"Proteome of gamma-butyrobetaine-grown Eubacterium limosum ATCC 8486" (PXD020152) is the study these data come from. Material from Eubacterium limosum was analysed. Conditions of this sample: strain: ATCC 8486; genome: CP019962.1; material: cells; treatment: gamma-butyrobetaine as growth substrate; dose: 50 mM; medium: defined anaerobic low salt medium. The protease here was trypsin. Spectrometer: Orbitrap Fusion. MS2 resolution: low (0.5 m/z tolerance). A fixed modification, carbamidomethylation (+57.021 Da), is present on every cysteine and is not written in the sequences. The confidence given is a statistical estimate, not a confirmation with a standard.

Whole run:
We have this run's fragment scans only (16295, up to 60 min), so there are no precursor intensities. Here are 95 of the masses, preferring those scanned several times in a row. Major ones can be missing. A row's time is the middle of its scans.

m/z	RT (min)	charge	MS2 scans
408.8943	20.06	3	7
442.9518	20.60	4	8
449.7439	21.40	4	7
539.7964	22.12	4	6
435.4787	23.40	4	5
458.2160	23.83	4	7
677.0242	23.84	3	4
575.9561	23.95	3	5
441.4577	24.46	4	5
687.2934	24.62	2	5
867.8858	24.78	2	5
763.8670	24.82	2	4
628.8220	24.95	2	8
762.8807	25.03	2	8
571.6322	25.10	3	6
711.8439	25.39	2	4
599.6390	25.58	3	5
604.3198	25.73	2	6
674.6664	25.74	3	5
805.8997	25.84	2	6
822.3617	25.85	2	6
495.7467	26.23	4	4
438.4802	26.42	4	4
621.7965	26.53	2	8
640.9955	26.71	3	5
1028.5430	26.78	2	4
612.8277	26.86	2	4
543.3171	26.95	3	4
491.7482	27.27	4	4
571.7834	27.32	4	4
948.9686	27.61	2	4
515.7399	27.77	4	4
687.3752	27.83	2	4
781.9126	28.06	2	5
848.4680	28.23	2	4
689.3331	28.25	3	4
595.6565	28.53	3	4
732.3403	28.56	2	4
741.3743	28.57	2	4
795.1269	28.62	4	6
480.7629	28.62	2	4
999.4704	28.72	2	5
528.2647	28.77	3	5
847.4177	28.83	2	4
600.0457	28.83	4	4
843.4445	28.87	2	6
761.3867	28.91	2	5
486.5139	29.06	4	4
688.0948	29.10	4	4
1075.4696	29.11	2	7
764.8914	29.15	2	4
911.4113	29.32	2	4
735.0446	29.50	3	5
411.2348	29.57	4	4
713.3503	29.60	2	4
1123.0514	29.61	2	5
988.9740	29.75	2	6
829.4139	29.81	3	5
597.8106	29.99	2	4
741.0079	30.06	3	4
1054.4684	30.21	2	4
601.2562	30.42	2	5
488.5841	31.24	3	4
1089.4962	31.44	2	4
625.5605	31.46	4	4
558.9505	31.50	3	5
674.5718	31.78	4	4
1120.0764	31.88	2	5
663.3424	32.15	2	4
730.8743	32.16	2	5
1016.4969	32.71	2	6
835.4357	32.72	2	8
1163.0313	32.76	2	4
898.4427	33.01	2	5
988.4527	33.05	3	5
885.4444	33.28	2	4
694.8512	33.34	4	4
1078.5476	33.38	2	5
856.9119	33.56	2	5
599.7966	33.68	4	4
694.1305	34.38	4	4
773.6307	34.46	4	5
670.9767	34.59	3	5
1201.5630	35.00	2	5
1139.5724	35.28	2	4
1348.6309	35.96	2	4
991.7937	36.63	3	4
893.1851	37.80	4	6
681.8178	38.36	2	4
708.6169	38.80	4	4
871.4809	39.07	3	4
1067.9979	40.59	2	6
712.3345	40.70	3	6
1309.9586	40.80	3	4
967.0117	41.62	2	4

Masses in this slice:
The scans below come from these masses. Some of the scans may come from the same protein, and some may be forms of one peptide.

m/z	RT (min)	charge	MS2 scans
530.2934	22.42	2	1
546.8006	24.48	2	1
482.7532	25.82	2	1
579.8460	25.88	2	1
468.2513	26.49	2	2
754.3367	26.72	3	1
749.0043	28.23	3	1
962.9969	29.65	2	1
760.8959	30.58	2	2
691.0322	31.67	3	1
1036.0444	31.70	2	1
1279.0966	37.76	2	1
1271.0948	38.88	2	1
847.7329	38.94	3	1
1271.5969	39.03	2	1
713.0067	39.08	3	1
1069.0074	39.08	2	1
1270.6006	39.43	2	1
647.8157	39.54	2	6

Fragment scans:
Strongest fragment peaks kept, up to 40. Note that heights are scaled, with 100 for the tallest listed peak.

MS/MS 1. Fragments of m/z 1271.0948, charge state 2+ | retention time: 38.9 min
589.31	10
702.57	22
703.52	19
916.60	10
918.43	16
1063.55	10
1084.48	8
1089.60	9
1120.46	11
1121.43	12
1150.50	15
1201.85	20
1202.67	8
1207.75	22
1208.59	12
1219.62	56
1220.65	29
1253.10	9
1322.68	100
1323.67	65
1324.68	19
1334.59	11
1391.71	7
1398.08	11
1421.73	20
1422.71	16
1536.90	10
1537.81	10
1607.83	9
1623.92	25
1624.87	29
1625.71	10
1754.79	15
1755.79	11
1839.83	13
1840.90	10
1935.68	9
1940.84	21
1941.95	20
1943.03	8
Peptide call: SGVMLIGEMSDVN[Deamidated]GSFDVLIDDAR (98%)
Fragment assignments: 589.31: y5, 702.57: y13-H2O²⁺ or y6, 916.60: y8, 918.43: b9, 1063.55: y9, 1084.48: y20²⁺, 1120.46: b11, 1150.50: y10, 1207.75: y11, 1208.59: y11 isotope, 1219.62: b12, 1220.65: b12 isotope, 1322.68: y12, 1323.67: y12 isotope, 1334.59: b13, 1391.71: b14, 1421.73: y13, 1422.71: y13 isotope, 1536.90: y14, 1537.81: y14 isotope, 1623.92: y15, 1624.87: y15 isotope, 1754.79: y16, 1755.79: y16 isotope, 1839.83: b18, 1840.90: b18 isotope, 1940.84: y18, 1941.95: y18 isotope

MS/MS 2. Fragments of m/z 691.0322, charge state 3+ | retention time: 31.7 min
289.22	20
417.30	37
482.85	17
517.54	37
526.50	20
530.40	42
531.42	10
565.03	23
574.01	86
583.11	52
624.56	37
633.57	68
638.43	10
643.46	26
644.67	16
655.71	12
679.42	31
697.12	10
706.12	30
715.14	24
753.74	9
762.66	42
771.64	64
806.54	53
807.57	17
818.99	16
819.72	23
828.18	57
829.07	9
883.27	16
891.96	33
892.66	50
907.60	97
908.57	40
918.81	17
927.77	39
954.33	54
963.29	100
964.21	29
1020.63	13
Peptide call: SIGHQDPGATSITYLIQAAK (99%)
Fragment assignments: 289.22: y3, 417.30: y4, 482.85: b10²⁺, 526.50: b11²⁺, 530.40: y5, 531.42: y5 isotope, 574.01: b12-H2O²⁺, 583.11: b12²⁺, 624.56: y18³⁺ or b13-H2O²⁺, 633.57: b13²⁺, 638.43: b6, 643.46: y6, 706.12: b14-H2O²⁺, 715.14: b14²⁺, 771.64: b15²⁺, 806.54: y7, 807.57: y7 isotope, 818.99: b16-H2O²⁺, 828.18: b16²⁺, 891.96: b17²⁺, 907.60: y8, 908.57: y8 isotope, 927.77: b18²⁺, 963.29: b19²⁺, 1020.63: y9

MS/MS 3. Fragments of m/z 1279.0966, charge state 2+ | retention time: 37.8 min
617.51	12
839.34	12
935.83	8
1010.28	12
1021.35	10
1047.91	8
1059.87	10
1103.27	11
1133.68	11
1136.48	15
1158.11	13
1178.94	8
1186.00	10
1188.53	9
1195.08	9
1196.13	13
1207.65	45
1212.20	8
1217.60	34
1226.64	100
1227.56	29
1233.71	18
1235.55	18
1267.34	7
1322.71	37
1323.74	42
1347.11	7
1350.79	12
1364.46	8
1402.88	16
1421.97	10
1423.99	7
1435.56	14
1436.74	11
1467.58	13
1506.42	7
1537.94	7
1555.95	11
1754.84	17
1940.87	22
Against scan 1, the neutral mass is about 16.00 Da heavier. The peaks in common include that scan's y11, y12, y13, y16 and y18. Shifted by that mass: scan 1's b11 to 1136.48, b12 to 1235.55, b13 to 1350.79.
Peptide call: SGVM[Oxidation]LIGEMSDVN[Deamidated]GSFDVLIDDAR (90%)
Fragment assignments: 617.51: b6, 1021.35: b10, 1133.68: y10-NH3, 1136.48: b11, 1207.65: y11, 1217.60: b12-H2O, 1226.64: y23-H2O²⁺, 1235.55: b12, 1322.71: y12, 1350.79: b13, 1421.97: y13, 1754.84: y16, 1940.87: y18

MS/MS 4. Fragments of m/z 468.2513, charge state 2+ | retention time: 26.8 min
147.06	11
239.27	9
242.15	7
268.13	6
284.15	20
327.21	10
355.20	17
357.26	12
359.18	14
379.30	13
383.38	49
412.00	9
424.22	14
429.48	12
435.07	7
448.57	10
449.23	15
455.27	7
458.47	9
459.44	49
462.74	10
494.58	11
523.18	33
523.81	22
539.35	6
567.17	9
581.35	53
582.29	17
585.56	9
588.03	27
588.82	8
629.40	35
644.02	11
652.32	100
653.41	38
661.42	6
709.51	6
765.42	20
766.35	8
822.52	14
Peptide call: LGIADSGFR (99%)
Fragment assignments: 284.15: b3, 355.20: b4, 379.30: y3, 383.38: y7²⁺, 412.00: y8²⁺, 449.23: y4-NH3, 459.44: parent-H2O²⁺, 539.35: b6-H2O, 581.35: y5, 582.29: y5 isotope, 652.32: y6, 653.41: y6 isotope, 765.42: y7, 766.35: y7 isotope, 822.52: y8

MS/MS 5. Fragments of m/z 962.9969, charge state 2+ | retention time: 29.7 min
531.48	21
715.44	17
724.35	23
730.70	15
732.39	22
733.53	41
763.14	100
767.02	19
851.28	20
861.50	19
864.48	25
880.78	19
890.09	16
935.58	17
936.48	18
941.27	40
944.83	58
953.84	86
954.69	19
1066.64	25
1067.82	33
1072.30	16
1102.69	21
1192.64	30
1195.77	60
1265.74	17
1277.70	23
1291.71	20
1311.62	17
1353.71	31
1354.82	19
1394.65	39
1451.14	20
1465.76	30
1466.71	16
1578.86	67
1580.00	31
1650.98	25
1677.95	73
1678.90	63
Peptide call: TALDTLDESRYEALVTK (99%)
Fragment assignments: 531.48: y5, 733.53: b13²⁺, 763.14: y13²⁺, 890.09: b16²⁺, 953.84: parent-H2O²⁺, 1066.64: y9, 1102.69: b10, 1195.77: y10, 1265.74: b11, 1394.65: b12, 1465.76: b13, 1466.71: b13 isotope, 1578.86: b14, 1580.00: b14 isotope, 1677.95: b15, 1678.90: b15 isotope

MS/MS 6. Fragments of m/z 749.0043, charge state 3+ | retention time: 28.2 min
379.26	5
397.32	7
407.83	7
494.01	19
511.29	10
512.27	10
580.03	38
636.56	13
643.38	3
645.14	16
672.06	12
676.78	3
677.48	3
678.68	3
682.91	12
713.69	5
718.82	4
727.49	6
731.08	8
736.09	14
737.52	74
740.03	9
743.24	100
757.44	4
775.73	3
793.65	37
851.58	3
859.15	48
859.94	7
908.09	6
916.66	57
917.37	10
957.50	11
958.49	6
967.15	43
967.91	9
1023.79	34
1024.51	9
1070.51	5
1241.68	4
Peptide call: QALTDMDQAIGDGDHGINMSR (99%)
Fragment assignments: 397.32: b4-NH3, 407.83: y7²⁺, 494.01: y9²⁺, 511.29: b5-H2O, 512.27: b5-NH3, 580.03: y11²⁺, 636.56: y12²⁺, 643.38: b6-NH3, 645.14: y18³⁺, 672.06: y13²⁺, 677.48: y6, 682.91: y19³⁺, 736.09: y14²⁺, 743.24: parent-H2O³⁺, 757.44: b7-H2O, 793.65: y15²⁺, 859.15: y16²⁺, 916.66: y17²⁺, 957.50: b9-NH3, 958.49: b9-NH3 isotope, 967.15: y18²⁺, 1023.79: y19²⁺, 1070.51: b10-NH3, 1241.68: b12-H2O

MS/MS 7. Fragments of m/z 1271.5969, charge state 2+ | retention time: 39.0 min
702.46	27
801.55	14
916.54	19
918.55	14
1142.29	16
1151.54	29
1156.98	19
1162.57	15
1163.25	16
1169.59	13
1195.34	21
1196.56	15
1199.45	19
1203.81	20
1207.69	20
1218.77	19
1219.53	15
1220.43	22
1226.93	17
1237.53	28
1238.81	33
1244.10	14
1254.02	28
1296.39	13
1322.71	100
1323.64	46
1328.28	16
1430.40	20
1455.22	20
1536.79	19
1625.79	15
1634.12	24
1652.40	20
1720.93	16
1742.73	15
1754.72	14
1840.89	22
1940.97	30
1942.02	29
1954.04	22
Peptide call: SGVMLIGEMSDVN[Deamidated]GSFDVLIDDAR with an M+1 precursor (75%)
Fragment assignments: 702.46: y6, 801.55: y7, 916.54: y8, 918.55: b9, 1199.45: y22²⁺, 1207.69: y11, 1218.77: y23-H2O²⁺, 1322.71: y12, 1323.64: y12 isotope, 1536.79: y14, 1625.79: b16, 1754.72: y16, 1940.97: y18, 1942.02: y18 isotope

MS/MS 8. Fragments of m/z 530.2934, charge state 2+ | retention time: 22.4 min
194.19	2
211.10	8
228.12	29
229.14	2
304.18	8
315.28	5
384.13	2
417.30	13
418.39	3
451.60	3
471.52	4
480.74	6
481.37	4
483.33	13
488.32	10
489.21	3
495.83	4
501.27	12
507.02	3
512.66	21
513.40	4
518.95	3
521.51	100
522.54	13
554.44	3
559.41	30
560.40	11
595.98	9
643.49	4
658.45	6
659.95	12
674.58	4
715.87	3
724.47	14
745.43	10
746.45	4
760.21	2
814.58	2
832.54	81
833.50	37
Peptide call: VQSSVAAIER (99%)
Fragment assignments: 211.10: b2-NH3, 228.12: b2, 304.18: y2, 315.28: b3, 384.13: b4-H2O, 417.30: y3, 418.39: y3 isotope, 480.74: y9²⁺, 483.33: b5-H2O, 488.32: y4, 489.21: y4 isotope, 501.27: b5, 521.51: parent-H2O²⁺, 554.44: b6-H2O, 559.41: y5, 560.40: y5 isotope, 643.49: b7, 658.45: y6, 745.43: y7, 746.45: y7 isotope, 814.58: y8-H2O, 832.54: y8, 833.50: y8 isotope

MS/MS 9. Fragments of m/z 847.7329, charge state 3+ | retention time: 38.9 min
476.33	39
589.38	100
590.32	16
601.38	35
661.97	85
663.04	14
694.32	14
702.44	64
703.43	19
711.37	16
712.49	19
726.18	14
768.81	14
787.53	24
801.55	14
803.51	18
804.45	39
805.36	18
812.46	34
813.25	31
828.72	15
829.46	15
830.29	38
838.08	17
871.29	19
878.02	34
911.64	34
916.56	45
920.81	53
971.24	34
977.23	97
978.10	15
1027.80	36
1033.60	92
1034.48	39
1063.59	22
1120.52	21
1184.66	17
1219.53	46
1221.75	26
Same neutral mass as scan 1, in a different charge state and at about the same time. Recurring here: that scan's b11, b12, y5, y8 and y9.
Peptide call: SGVMLIGEMSDVN[Deamidated]GSFDVLIDDAR (95%)
Fragment assignments: 476.33: y4, 589.38: y5, 590.32: y5 isotope, 601.38: b6, 661.97: y12²⁺, 702.44: y6, 703.43: y6 isotope, 711.37: y13²⁺, 768.81: y14²⁺, 787.53: b8, 801.55: y7, 803.51: y15-H2O²⁺, 804.45: b16-H2O²⁺, 812.46: y15²⁺, 871.29: b17²⁺, 878.02: y16²⁺, 911.64: b18-H2O²⁺, 916.56: y8, 920.81: b18²⁺, 971.24: y18²⁺, 977.23: b19²⁺, 1027.80: y19²⁺, 1033.60: b20²⁺, 1063.59: y9, 1120.52: b11, 1219.53: b12

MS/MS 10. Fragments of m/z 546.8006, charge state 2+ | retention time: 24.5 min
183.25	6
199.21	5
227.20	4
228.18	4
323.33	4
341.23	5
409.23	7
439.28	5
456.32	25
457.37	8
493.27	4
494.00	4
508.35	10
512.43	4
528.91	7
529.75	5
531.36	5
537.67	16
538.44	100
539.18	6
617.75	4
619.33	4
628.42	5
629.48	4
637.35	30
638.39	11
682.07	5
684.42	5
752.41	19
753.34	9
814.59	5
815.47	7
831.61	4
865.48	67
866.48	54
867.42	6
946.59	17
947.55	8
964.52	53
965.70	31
Peptide call: KVIDEVFDK (99%)
Fragment assignments: 228.18: b2, 323.33: b3-H2O, 341.23: b3, 409.23: y3, 439.28: b4-NH3, 456.32: b4, 457.37: b4 isotope, 508.35: y4, 537.67: parent-H2O²⁺, 619.33: y5-H2O, 637.35: y5, 638.39: y5 isotope, 684.42: b6, 752.41: y6, 753.34: y6 isotope, 814.59: b7-NH3, 831.61: b7, 865.48: y7, 946.59: b8, 964.52: y8, 965.70: y8 isotope

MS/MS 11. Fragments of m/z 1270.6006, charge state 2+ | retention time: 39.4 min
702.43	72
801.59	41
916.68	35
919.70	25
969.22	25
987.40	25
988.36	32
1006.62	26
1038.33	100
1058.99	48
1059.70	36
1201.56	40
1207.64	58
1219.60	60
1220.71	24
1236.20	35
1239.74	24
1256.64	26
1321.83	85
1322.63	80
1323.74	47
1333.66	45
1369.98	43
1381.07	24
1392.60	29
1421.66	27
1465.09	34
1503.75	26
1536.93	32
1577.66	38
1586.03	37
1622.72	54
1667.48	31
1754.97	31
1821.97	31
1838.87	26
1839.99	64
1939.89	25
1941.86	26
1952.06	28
Compared with scan 1, this peptide measures about 0.99 Da lighter. Recurring here: scan 1's b12, y8 and y11.
Peptide call: SGVMLIGEMSDVNGSFDVLIDDAR (90%)
Fragment assignments: 702.43: y6, 801.59: y7, 916.68: y8, 987.40: b10-H2O, 1201.56: b12-H2O, 1207.64: y11, 1219.60: b12, 1220.71: b12 isotope, 1321.83: y12, 1322.63: y12 isotope, 1333.66: b13, 1622.72: y15, 1838.87: b18, 1939.89: y18, 1952.06: b19

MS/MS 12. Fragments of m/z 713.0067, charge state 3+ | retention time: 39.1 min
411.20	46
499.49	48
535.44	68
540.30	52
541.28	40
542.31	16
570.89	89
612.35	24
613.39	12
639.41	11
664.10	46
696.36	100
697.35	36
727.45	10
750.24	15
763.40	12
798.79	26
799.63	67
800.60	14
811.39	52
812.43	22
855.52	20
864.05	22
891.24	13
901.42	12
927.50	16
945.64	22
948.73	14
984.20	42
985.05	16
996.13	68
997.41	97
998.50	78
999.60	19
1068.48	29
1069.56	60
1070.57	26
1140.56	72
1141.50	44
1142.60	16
Peptide call: GIADALADAEAAAWDGVEYTK (99%)
Fragment assignments: 411.20: y3, 499.49: y8²⁺ or b11²⁺, 535.44: b12²⁺, 540.30: y4, 570.89: b13²⁺, 612.35: b7, 613.39: b7 isotope, 639.41: y5, 664.10: b14²⁺, 696.36: y6, 697.35: y6 isotope, 727.45: b8, 750.24: b16²⁺, 763.40: y14²⁺, 798.79: y15²⁺, 799.63: b17²⁺, 811.39: y7, 812.43: y7 isotope, 855.52: y16²⁺, 864.05: b18²⁺, 891.24: y17²⁺, 927.50: b10, 945.64: b19²⁺, 948.73: y18²⁺, 984.20: y19²⁺, 996.13: b20²⁺, 997.41: y8, 1068.48: y9, 1069.56: b12, 1070.57: b12 isotope, 1140.56: b13, 1141.50: b13 isotope

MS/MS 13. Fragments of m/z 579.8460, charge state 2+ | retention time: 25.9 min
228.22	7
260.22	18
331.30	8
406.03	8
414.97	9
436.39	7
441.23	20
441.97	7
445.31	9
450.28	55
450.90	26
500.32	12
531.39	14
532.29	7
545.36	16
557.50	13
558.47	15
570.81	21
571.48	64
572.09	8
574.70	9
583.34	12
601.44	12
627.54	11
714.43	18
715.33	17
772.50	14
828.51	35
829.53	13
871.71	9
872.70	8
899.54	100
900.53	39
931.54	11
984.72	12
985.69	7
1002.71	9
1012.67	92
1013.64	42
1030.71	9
Peptide call: RTELTLNALK (99%)
Fragment assignments: 260.22: y2, 331.30: y3, 414.97: b7²⁺, 445.31: y4, 450.28: b8²⁺, 500.32: b4, 558.47: y5, 570.81: parent-H2O²⁺, 583.34: b5-H2O, 601.44: b5, 714.43: b6, 772.50: y7, 828.51: b7, 829.53: b7 isotope, 899.54: b8, 900.53: b8 isotope, 1002.71: y9, 1012.67: b9, 1013.64: b9 isotope

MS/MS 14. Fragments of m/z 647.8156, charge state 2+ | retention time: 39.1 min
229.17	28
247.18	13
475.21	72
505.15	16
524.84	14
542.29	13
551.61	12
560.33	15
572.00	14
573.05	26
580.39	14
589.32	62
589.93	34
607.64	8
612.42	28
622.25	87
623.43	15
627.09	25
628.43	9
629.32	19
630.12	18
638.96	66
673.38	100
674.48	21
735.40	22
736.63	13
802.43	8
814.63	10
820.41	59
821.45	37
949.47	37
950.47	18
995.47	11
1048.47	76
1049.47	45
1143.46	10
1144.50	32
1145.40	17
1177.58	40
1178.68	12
Peptide call: EVAEMLFEVEV (99%)
Fragment assignments: 229.17: b2, 247.18: y2, 475.21: y4, 542.29: b5-H2O, 560.33: b5, 622.25: y5, 623.43: y5 isotope, 638.96: parent-H2O²⁺, 673.38: b6, 674.48: b6 isotope, 735.40: y6, 802.43: b7-H2O, 820.41: b7, 821.45: b7 isotope, 949.47: b8, 950.47: b8 isotope, 995.47: y8, 1048.47: b9, 1049.47: b9 isotope, 1177.58: b10, 1178.68: b10 isotope

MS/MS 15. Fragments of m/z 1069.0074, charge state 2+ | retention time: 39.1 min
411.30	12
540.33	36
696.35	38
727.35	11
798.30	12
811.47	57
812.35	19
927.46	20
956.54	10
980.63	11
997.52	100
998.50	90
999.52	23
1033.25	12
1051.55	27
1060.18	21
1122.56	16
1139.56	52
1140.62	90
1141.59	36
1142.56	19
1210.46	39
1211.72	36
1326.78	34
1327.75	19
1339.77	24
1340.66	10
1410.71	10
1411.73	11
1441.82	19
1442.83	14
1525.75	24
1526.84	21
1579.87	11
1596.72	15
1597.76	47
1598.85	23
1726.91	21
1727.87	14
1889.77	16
Same neutral mass as scan 12, in a different charge state and at about the same time. Recurring here: scan 12's b8, b10, b13, y3, y4, y6, y7 and y8.
Peptide call: GIADALADAEAAAWDGVEYTK (99%)
Fragment assignments: 411.30: y3, 540.33: y4, 696.35: y6, 727.35: b8, 811.47: y7, 812.35: y7 isotope, 927.46: b10, 980.63: b11-H2O or y8-NH3, 997.52: y8, 1051.55: b12-H2O or y9-NH3, 1060.18: parent-H2O²⁺, 1122.56: b13-H2O or y10-NH3, 1139.56: y10, 1140.62: b13, 1141.59: b13 isotope, 1210.46: y11, 1326.78: b14, 1327.75: b14 isotope, 1339.77: y12, 1340.66: y12 isotope, 1410.71: y13, 1411.73: y13 isotope, 1441.82: b15, 1442.83: b15 isotope, 1525.75: y14, 1526.84: y14 isotope, 1579.87: b17-H2O, 1596.72: y15, 1597.76: b17, 1598.85: b17 isotope, 1726.91: b18, 1727.87: b18 isotope, 1889.77: b19

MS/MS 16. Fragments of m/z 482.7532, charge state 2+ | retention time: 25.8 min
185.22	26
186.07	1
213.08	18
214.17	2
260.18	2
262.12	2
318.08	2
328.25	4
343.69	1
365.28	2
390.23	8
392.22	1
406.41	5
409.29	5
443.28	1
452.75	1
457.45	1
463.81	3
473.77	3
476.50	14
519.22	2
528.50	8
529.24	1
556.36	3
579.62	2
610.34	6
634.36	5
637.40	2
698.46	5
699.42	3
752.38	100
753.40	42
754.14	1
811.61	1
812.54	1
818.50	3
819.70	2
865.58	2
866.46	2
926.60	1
Against scan 10, the neutral mass is about 128.09 Da lighter. The peaks in common include that scan's y3, y6 and y7. Moved by the same mass: scan 10's b3 to 213.08 (b2 here), b4 to 328.25 (b3 here), b6 to 556.36 (b5 here), b8 to 818.50 (b7 here).
Peptide call: VIDEVFDK (99%)
Fragment assignments: 185.22: a2, 213.08: b2, 328.25: b3, 409.29: y3, 473.77: parent-H2O²⁺, 556.36: b5, 752.38: y6, 753.40: y6 isotope, 818.50: b7, 819.70: b7 isotope, 865.58: y7, 866.46: y7 isotope

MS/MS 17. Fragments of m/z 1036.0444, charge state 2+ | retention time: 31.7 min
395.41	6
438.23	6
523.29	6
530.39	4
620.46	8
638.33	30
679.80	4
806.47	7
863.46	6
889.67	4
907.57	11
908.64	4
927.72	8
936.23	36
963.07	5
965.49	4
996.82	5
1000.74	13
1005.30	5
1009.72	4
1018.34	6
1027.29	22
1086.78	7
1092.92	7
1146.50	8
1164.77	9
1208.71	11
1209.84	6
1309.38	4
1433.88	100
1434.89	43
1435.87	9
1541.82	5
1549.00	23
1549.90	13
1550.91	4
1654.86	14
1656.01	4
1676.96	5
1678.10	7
Same neutral mass as scan 2, at another charge and at about the same time. Shared peaks include that scan's b6, b19²⁺, y5, y7 and y8.
Peptide call: SIGHQDPGATSITYLIQAAK (99%)
Fragment assignments: 395.41: b4, 523.29: b5, 530.39: y5, 620.46: b6-H2O, 638.33: b6, 806.47: y7, 863.46: b9, 889.67: y8-H2O, 907.57: y8, 908.64: y8 isotope, 936.23: y18²⁺, 963.07: b19²⁺, 1027.29: parent-H2O²⁺, 1146.50: b12-H2O, 1164.77: b12, 1208.71: y11, 1209.84: y11 isotope, 1433.88: y14, 1434.89: y14 isotope, 1541.82: b15, 1549.00: y15, 1549.90: y15 isotope, 1654.86: b16, 1656.01: b16 isotope, 1676.96: y16, 1678.10: y16 isotope

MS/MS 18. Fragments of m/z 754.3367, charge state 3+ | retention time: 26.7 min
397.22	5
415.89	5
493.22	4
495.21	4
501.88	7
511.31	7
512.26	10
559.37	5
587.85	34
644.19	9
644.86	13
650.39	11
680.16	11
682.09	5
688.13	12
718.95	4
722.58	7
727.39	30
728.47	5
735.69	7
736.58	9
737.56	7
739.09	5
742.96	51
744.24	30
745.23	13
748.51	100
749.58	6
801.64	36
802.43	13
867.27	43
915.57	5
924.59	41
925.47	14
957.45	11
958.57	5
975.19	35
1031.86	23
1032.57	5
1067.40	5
Compared with scan 6, this peptide measures about 16.00 Da heavier. Shifted by that mass, divided by the ion's charge: scan 6's y7²⁺ to 415.89, y9²⁺ to 501.88, y11²⁺ to 587.85, y12²⁺ to 644.19, y13²⁺ to 680.16.
Peptide call: QALTDMDQAIGDGDHGINM[Oxidation]SR (99%)
Fragment assignments: 397.22: b4-NH3, 415.89: y7²⁺, 501.88: y9²⁺, 511.31: b5-H2O, 512.26: b5-NH3, 559.37: y10²⁺, 587.85: y11²⁺, 644.19: y12²⁺, 680.16: y13²⁺, 688.13: y19³⁺, 744.24: y14²⁺, 748.51: parent-H2O³⁺, 801.64: y15²⁺, 867.27: y16²⁺, 915.57: y17-H2O²⁺, 924.59: y17²⁺, 957.45: b9-NH3, 958.57: b9-NH3 isotope, 975.19: y18²⁺, 1031.86: y19²⁺

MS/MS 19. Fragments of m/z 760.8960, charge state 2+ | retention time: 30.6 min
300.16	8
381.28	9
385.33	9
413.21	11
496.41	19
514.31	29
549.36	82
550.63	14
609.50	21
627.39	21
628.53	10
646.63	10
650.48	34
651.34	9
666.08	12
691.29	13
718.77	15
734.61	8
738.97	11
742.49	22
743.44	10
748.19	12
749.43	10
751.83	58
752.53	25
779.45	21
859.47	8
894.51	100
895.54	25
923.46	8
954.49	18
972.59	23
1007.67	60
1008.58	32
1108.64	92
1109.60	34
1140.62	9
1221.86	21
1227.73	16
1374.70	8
Peptide call: IGELTLDETPASFK (99%)
Fragment assignments: 300.16: b3, 381.28: y3, 385.33: a4, 413.21: b4, 496.41: b5-H2O, 514.31: b5, 549.36: y5, 609.50: b6-H2O, 627.39: b6, 628.53: b6 isotope, 650.48: y6, 651.34: y6 isotope, 742.49: b7, 743.44: b7 isotope, 751.83: parent-H2O²⁺, 779.45: y7, 894.51: y8, 895.54: y8 isotope, 954.49: b9-H2O, 972.59: b9, 1007.67: y9, 1008.58: y9 isotope, 1108.64: y10, 1109.60: y10 isotope, 1140.62: b11, 1221.86: y11, 1227.73: b12, 1374.70: b13

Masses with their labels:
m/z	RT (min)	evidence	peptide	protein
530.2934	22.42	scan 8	VQSSVAAIER	V-type ATP synthase subunit E family protein (A0AAC9QWA5)
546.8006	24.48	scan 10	KVIDEVFDK	V-type ATP synthase subunit E family protein (A0AAC9QWA5)
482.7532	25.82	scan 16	VIDEVFDK	V-type ATP synthase subunit E family protein (A0AAC9QWA5)
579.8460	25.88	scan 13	RTELTLNALK	V-type ATP synthase subunit E family protein (A0AAC9QWA5)
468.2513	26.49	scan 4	LGIADSGFR	Histidine triad nucleotide-binding protein (A0AAC9QVG4)
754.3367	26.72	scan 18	QALTDMDQAIGDGDHGINM[Oxidation]SR	phosphoenolpyruvate--glycerone phosphotransferase (A0AAC9W3Y5)
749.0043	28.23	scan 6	QALTDMDQAIGDGDHGINMSR	phosphoenolpyruvate--glycerone phosphotransferase (A0AAC9W3Y5)
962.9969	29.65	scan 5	TALDTLDESRYEALVTK	V-type ATP synthase subunit E family protein (A0AAC9QWA5)
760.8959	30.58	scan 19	IGELTLDETPASFK	V-type ATP synthase subunit E family protein (A0AAC9QWA5)
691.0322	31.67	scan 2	SIGHQDPGATSITYLIQAAK	phosphoenolpyruvate--glycerone phosphotransferase (A0AAC9W3Y5)
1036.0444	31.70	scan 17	SIGHQDPGATSITYLIQAAK	phosphoenolpyruvate--glycerone phosphotransferase (A0AAC9W3Y5)
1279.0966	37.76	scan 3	SGVM[Oxidation]LIGEMSDVN[Deamidated]GSFDVLIDDAR	V-type ATP synthase subunit E family protein (A0AAC9QWA5)
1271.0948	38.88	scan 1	SGVMLIGEMSDVN[Deamidated]GSFDVLIDDAR	V-type ATP synthase subunit E family protein (A0AAC9QWA5)
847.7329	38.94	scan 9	SGVMLIGEMSDVN[Deamidated]GSFDVLIDDAR	V-type ATP synthase subunit E family protein (A0AAC9QWA5)
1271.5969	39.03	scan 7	SGVMLIGEMSDVN[Deamidated]GSFDVLIDDAR with an M+1 precursor (uncertain)	V-type ATP synthase subunit E family protein (A0AAC9QWA5), if the peptide is right
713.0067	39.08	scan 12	GIADALADAEAAAWDGVEYTK	phosphoenolpyruvate--glycerone phosphotransferase (A0AAC9W3Y5)
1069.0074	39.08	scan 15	GIADALADAEAAAWDGVEYTK	phosphoenolpyruvate--glycerone phosphotransferase (A0AAC9W3Y5)
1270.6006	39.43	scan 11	SGVMLIGEMSDVNGSFDVLIDDAR	V-type ATP synthase subunit E family protein (A0AAC9QWA5)
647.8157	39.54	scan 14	EVAEMLFEVEV	V-type ATP synthase subunit E family protein (A0AAC9QWA5)

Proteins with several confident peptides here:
- Scans 1, 3, 5, 8, 9, 10, 11, 13, 14, 16 and 19: 8 peptides of V-type ATP synthase subunit E family protein (B2M23_17655, A0AAC9QWA5). These scans cover residues 29-48, 80-88, 91-107, 148-185 and 191-201 of its 201 residues. Scan 7 may belong here too.
- Scans 2, 6, 12, 15, 17 and 18: 3 peptides of phosphoenolpyruvate--glycerone phosphotransferase (B2M23_14010, A0AAC9W3Y5). These scans cover residues 24-44, 150-170 and 186-205 of its 213 residues.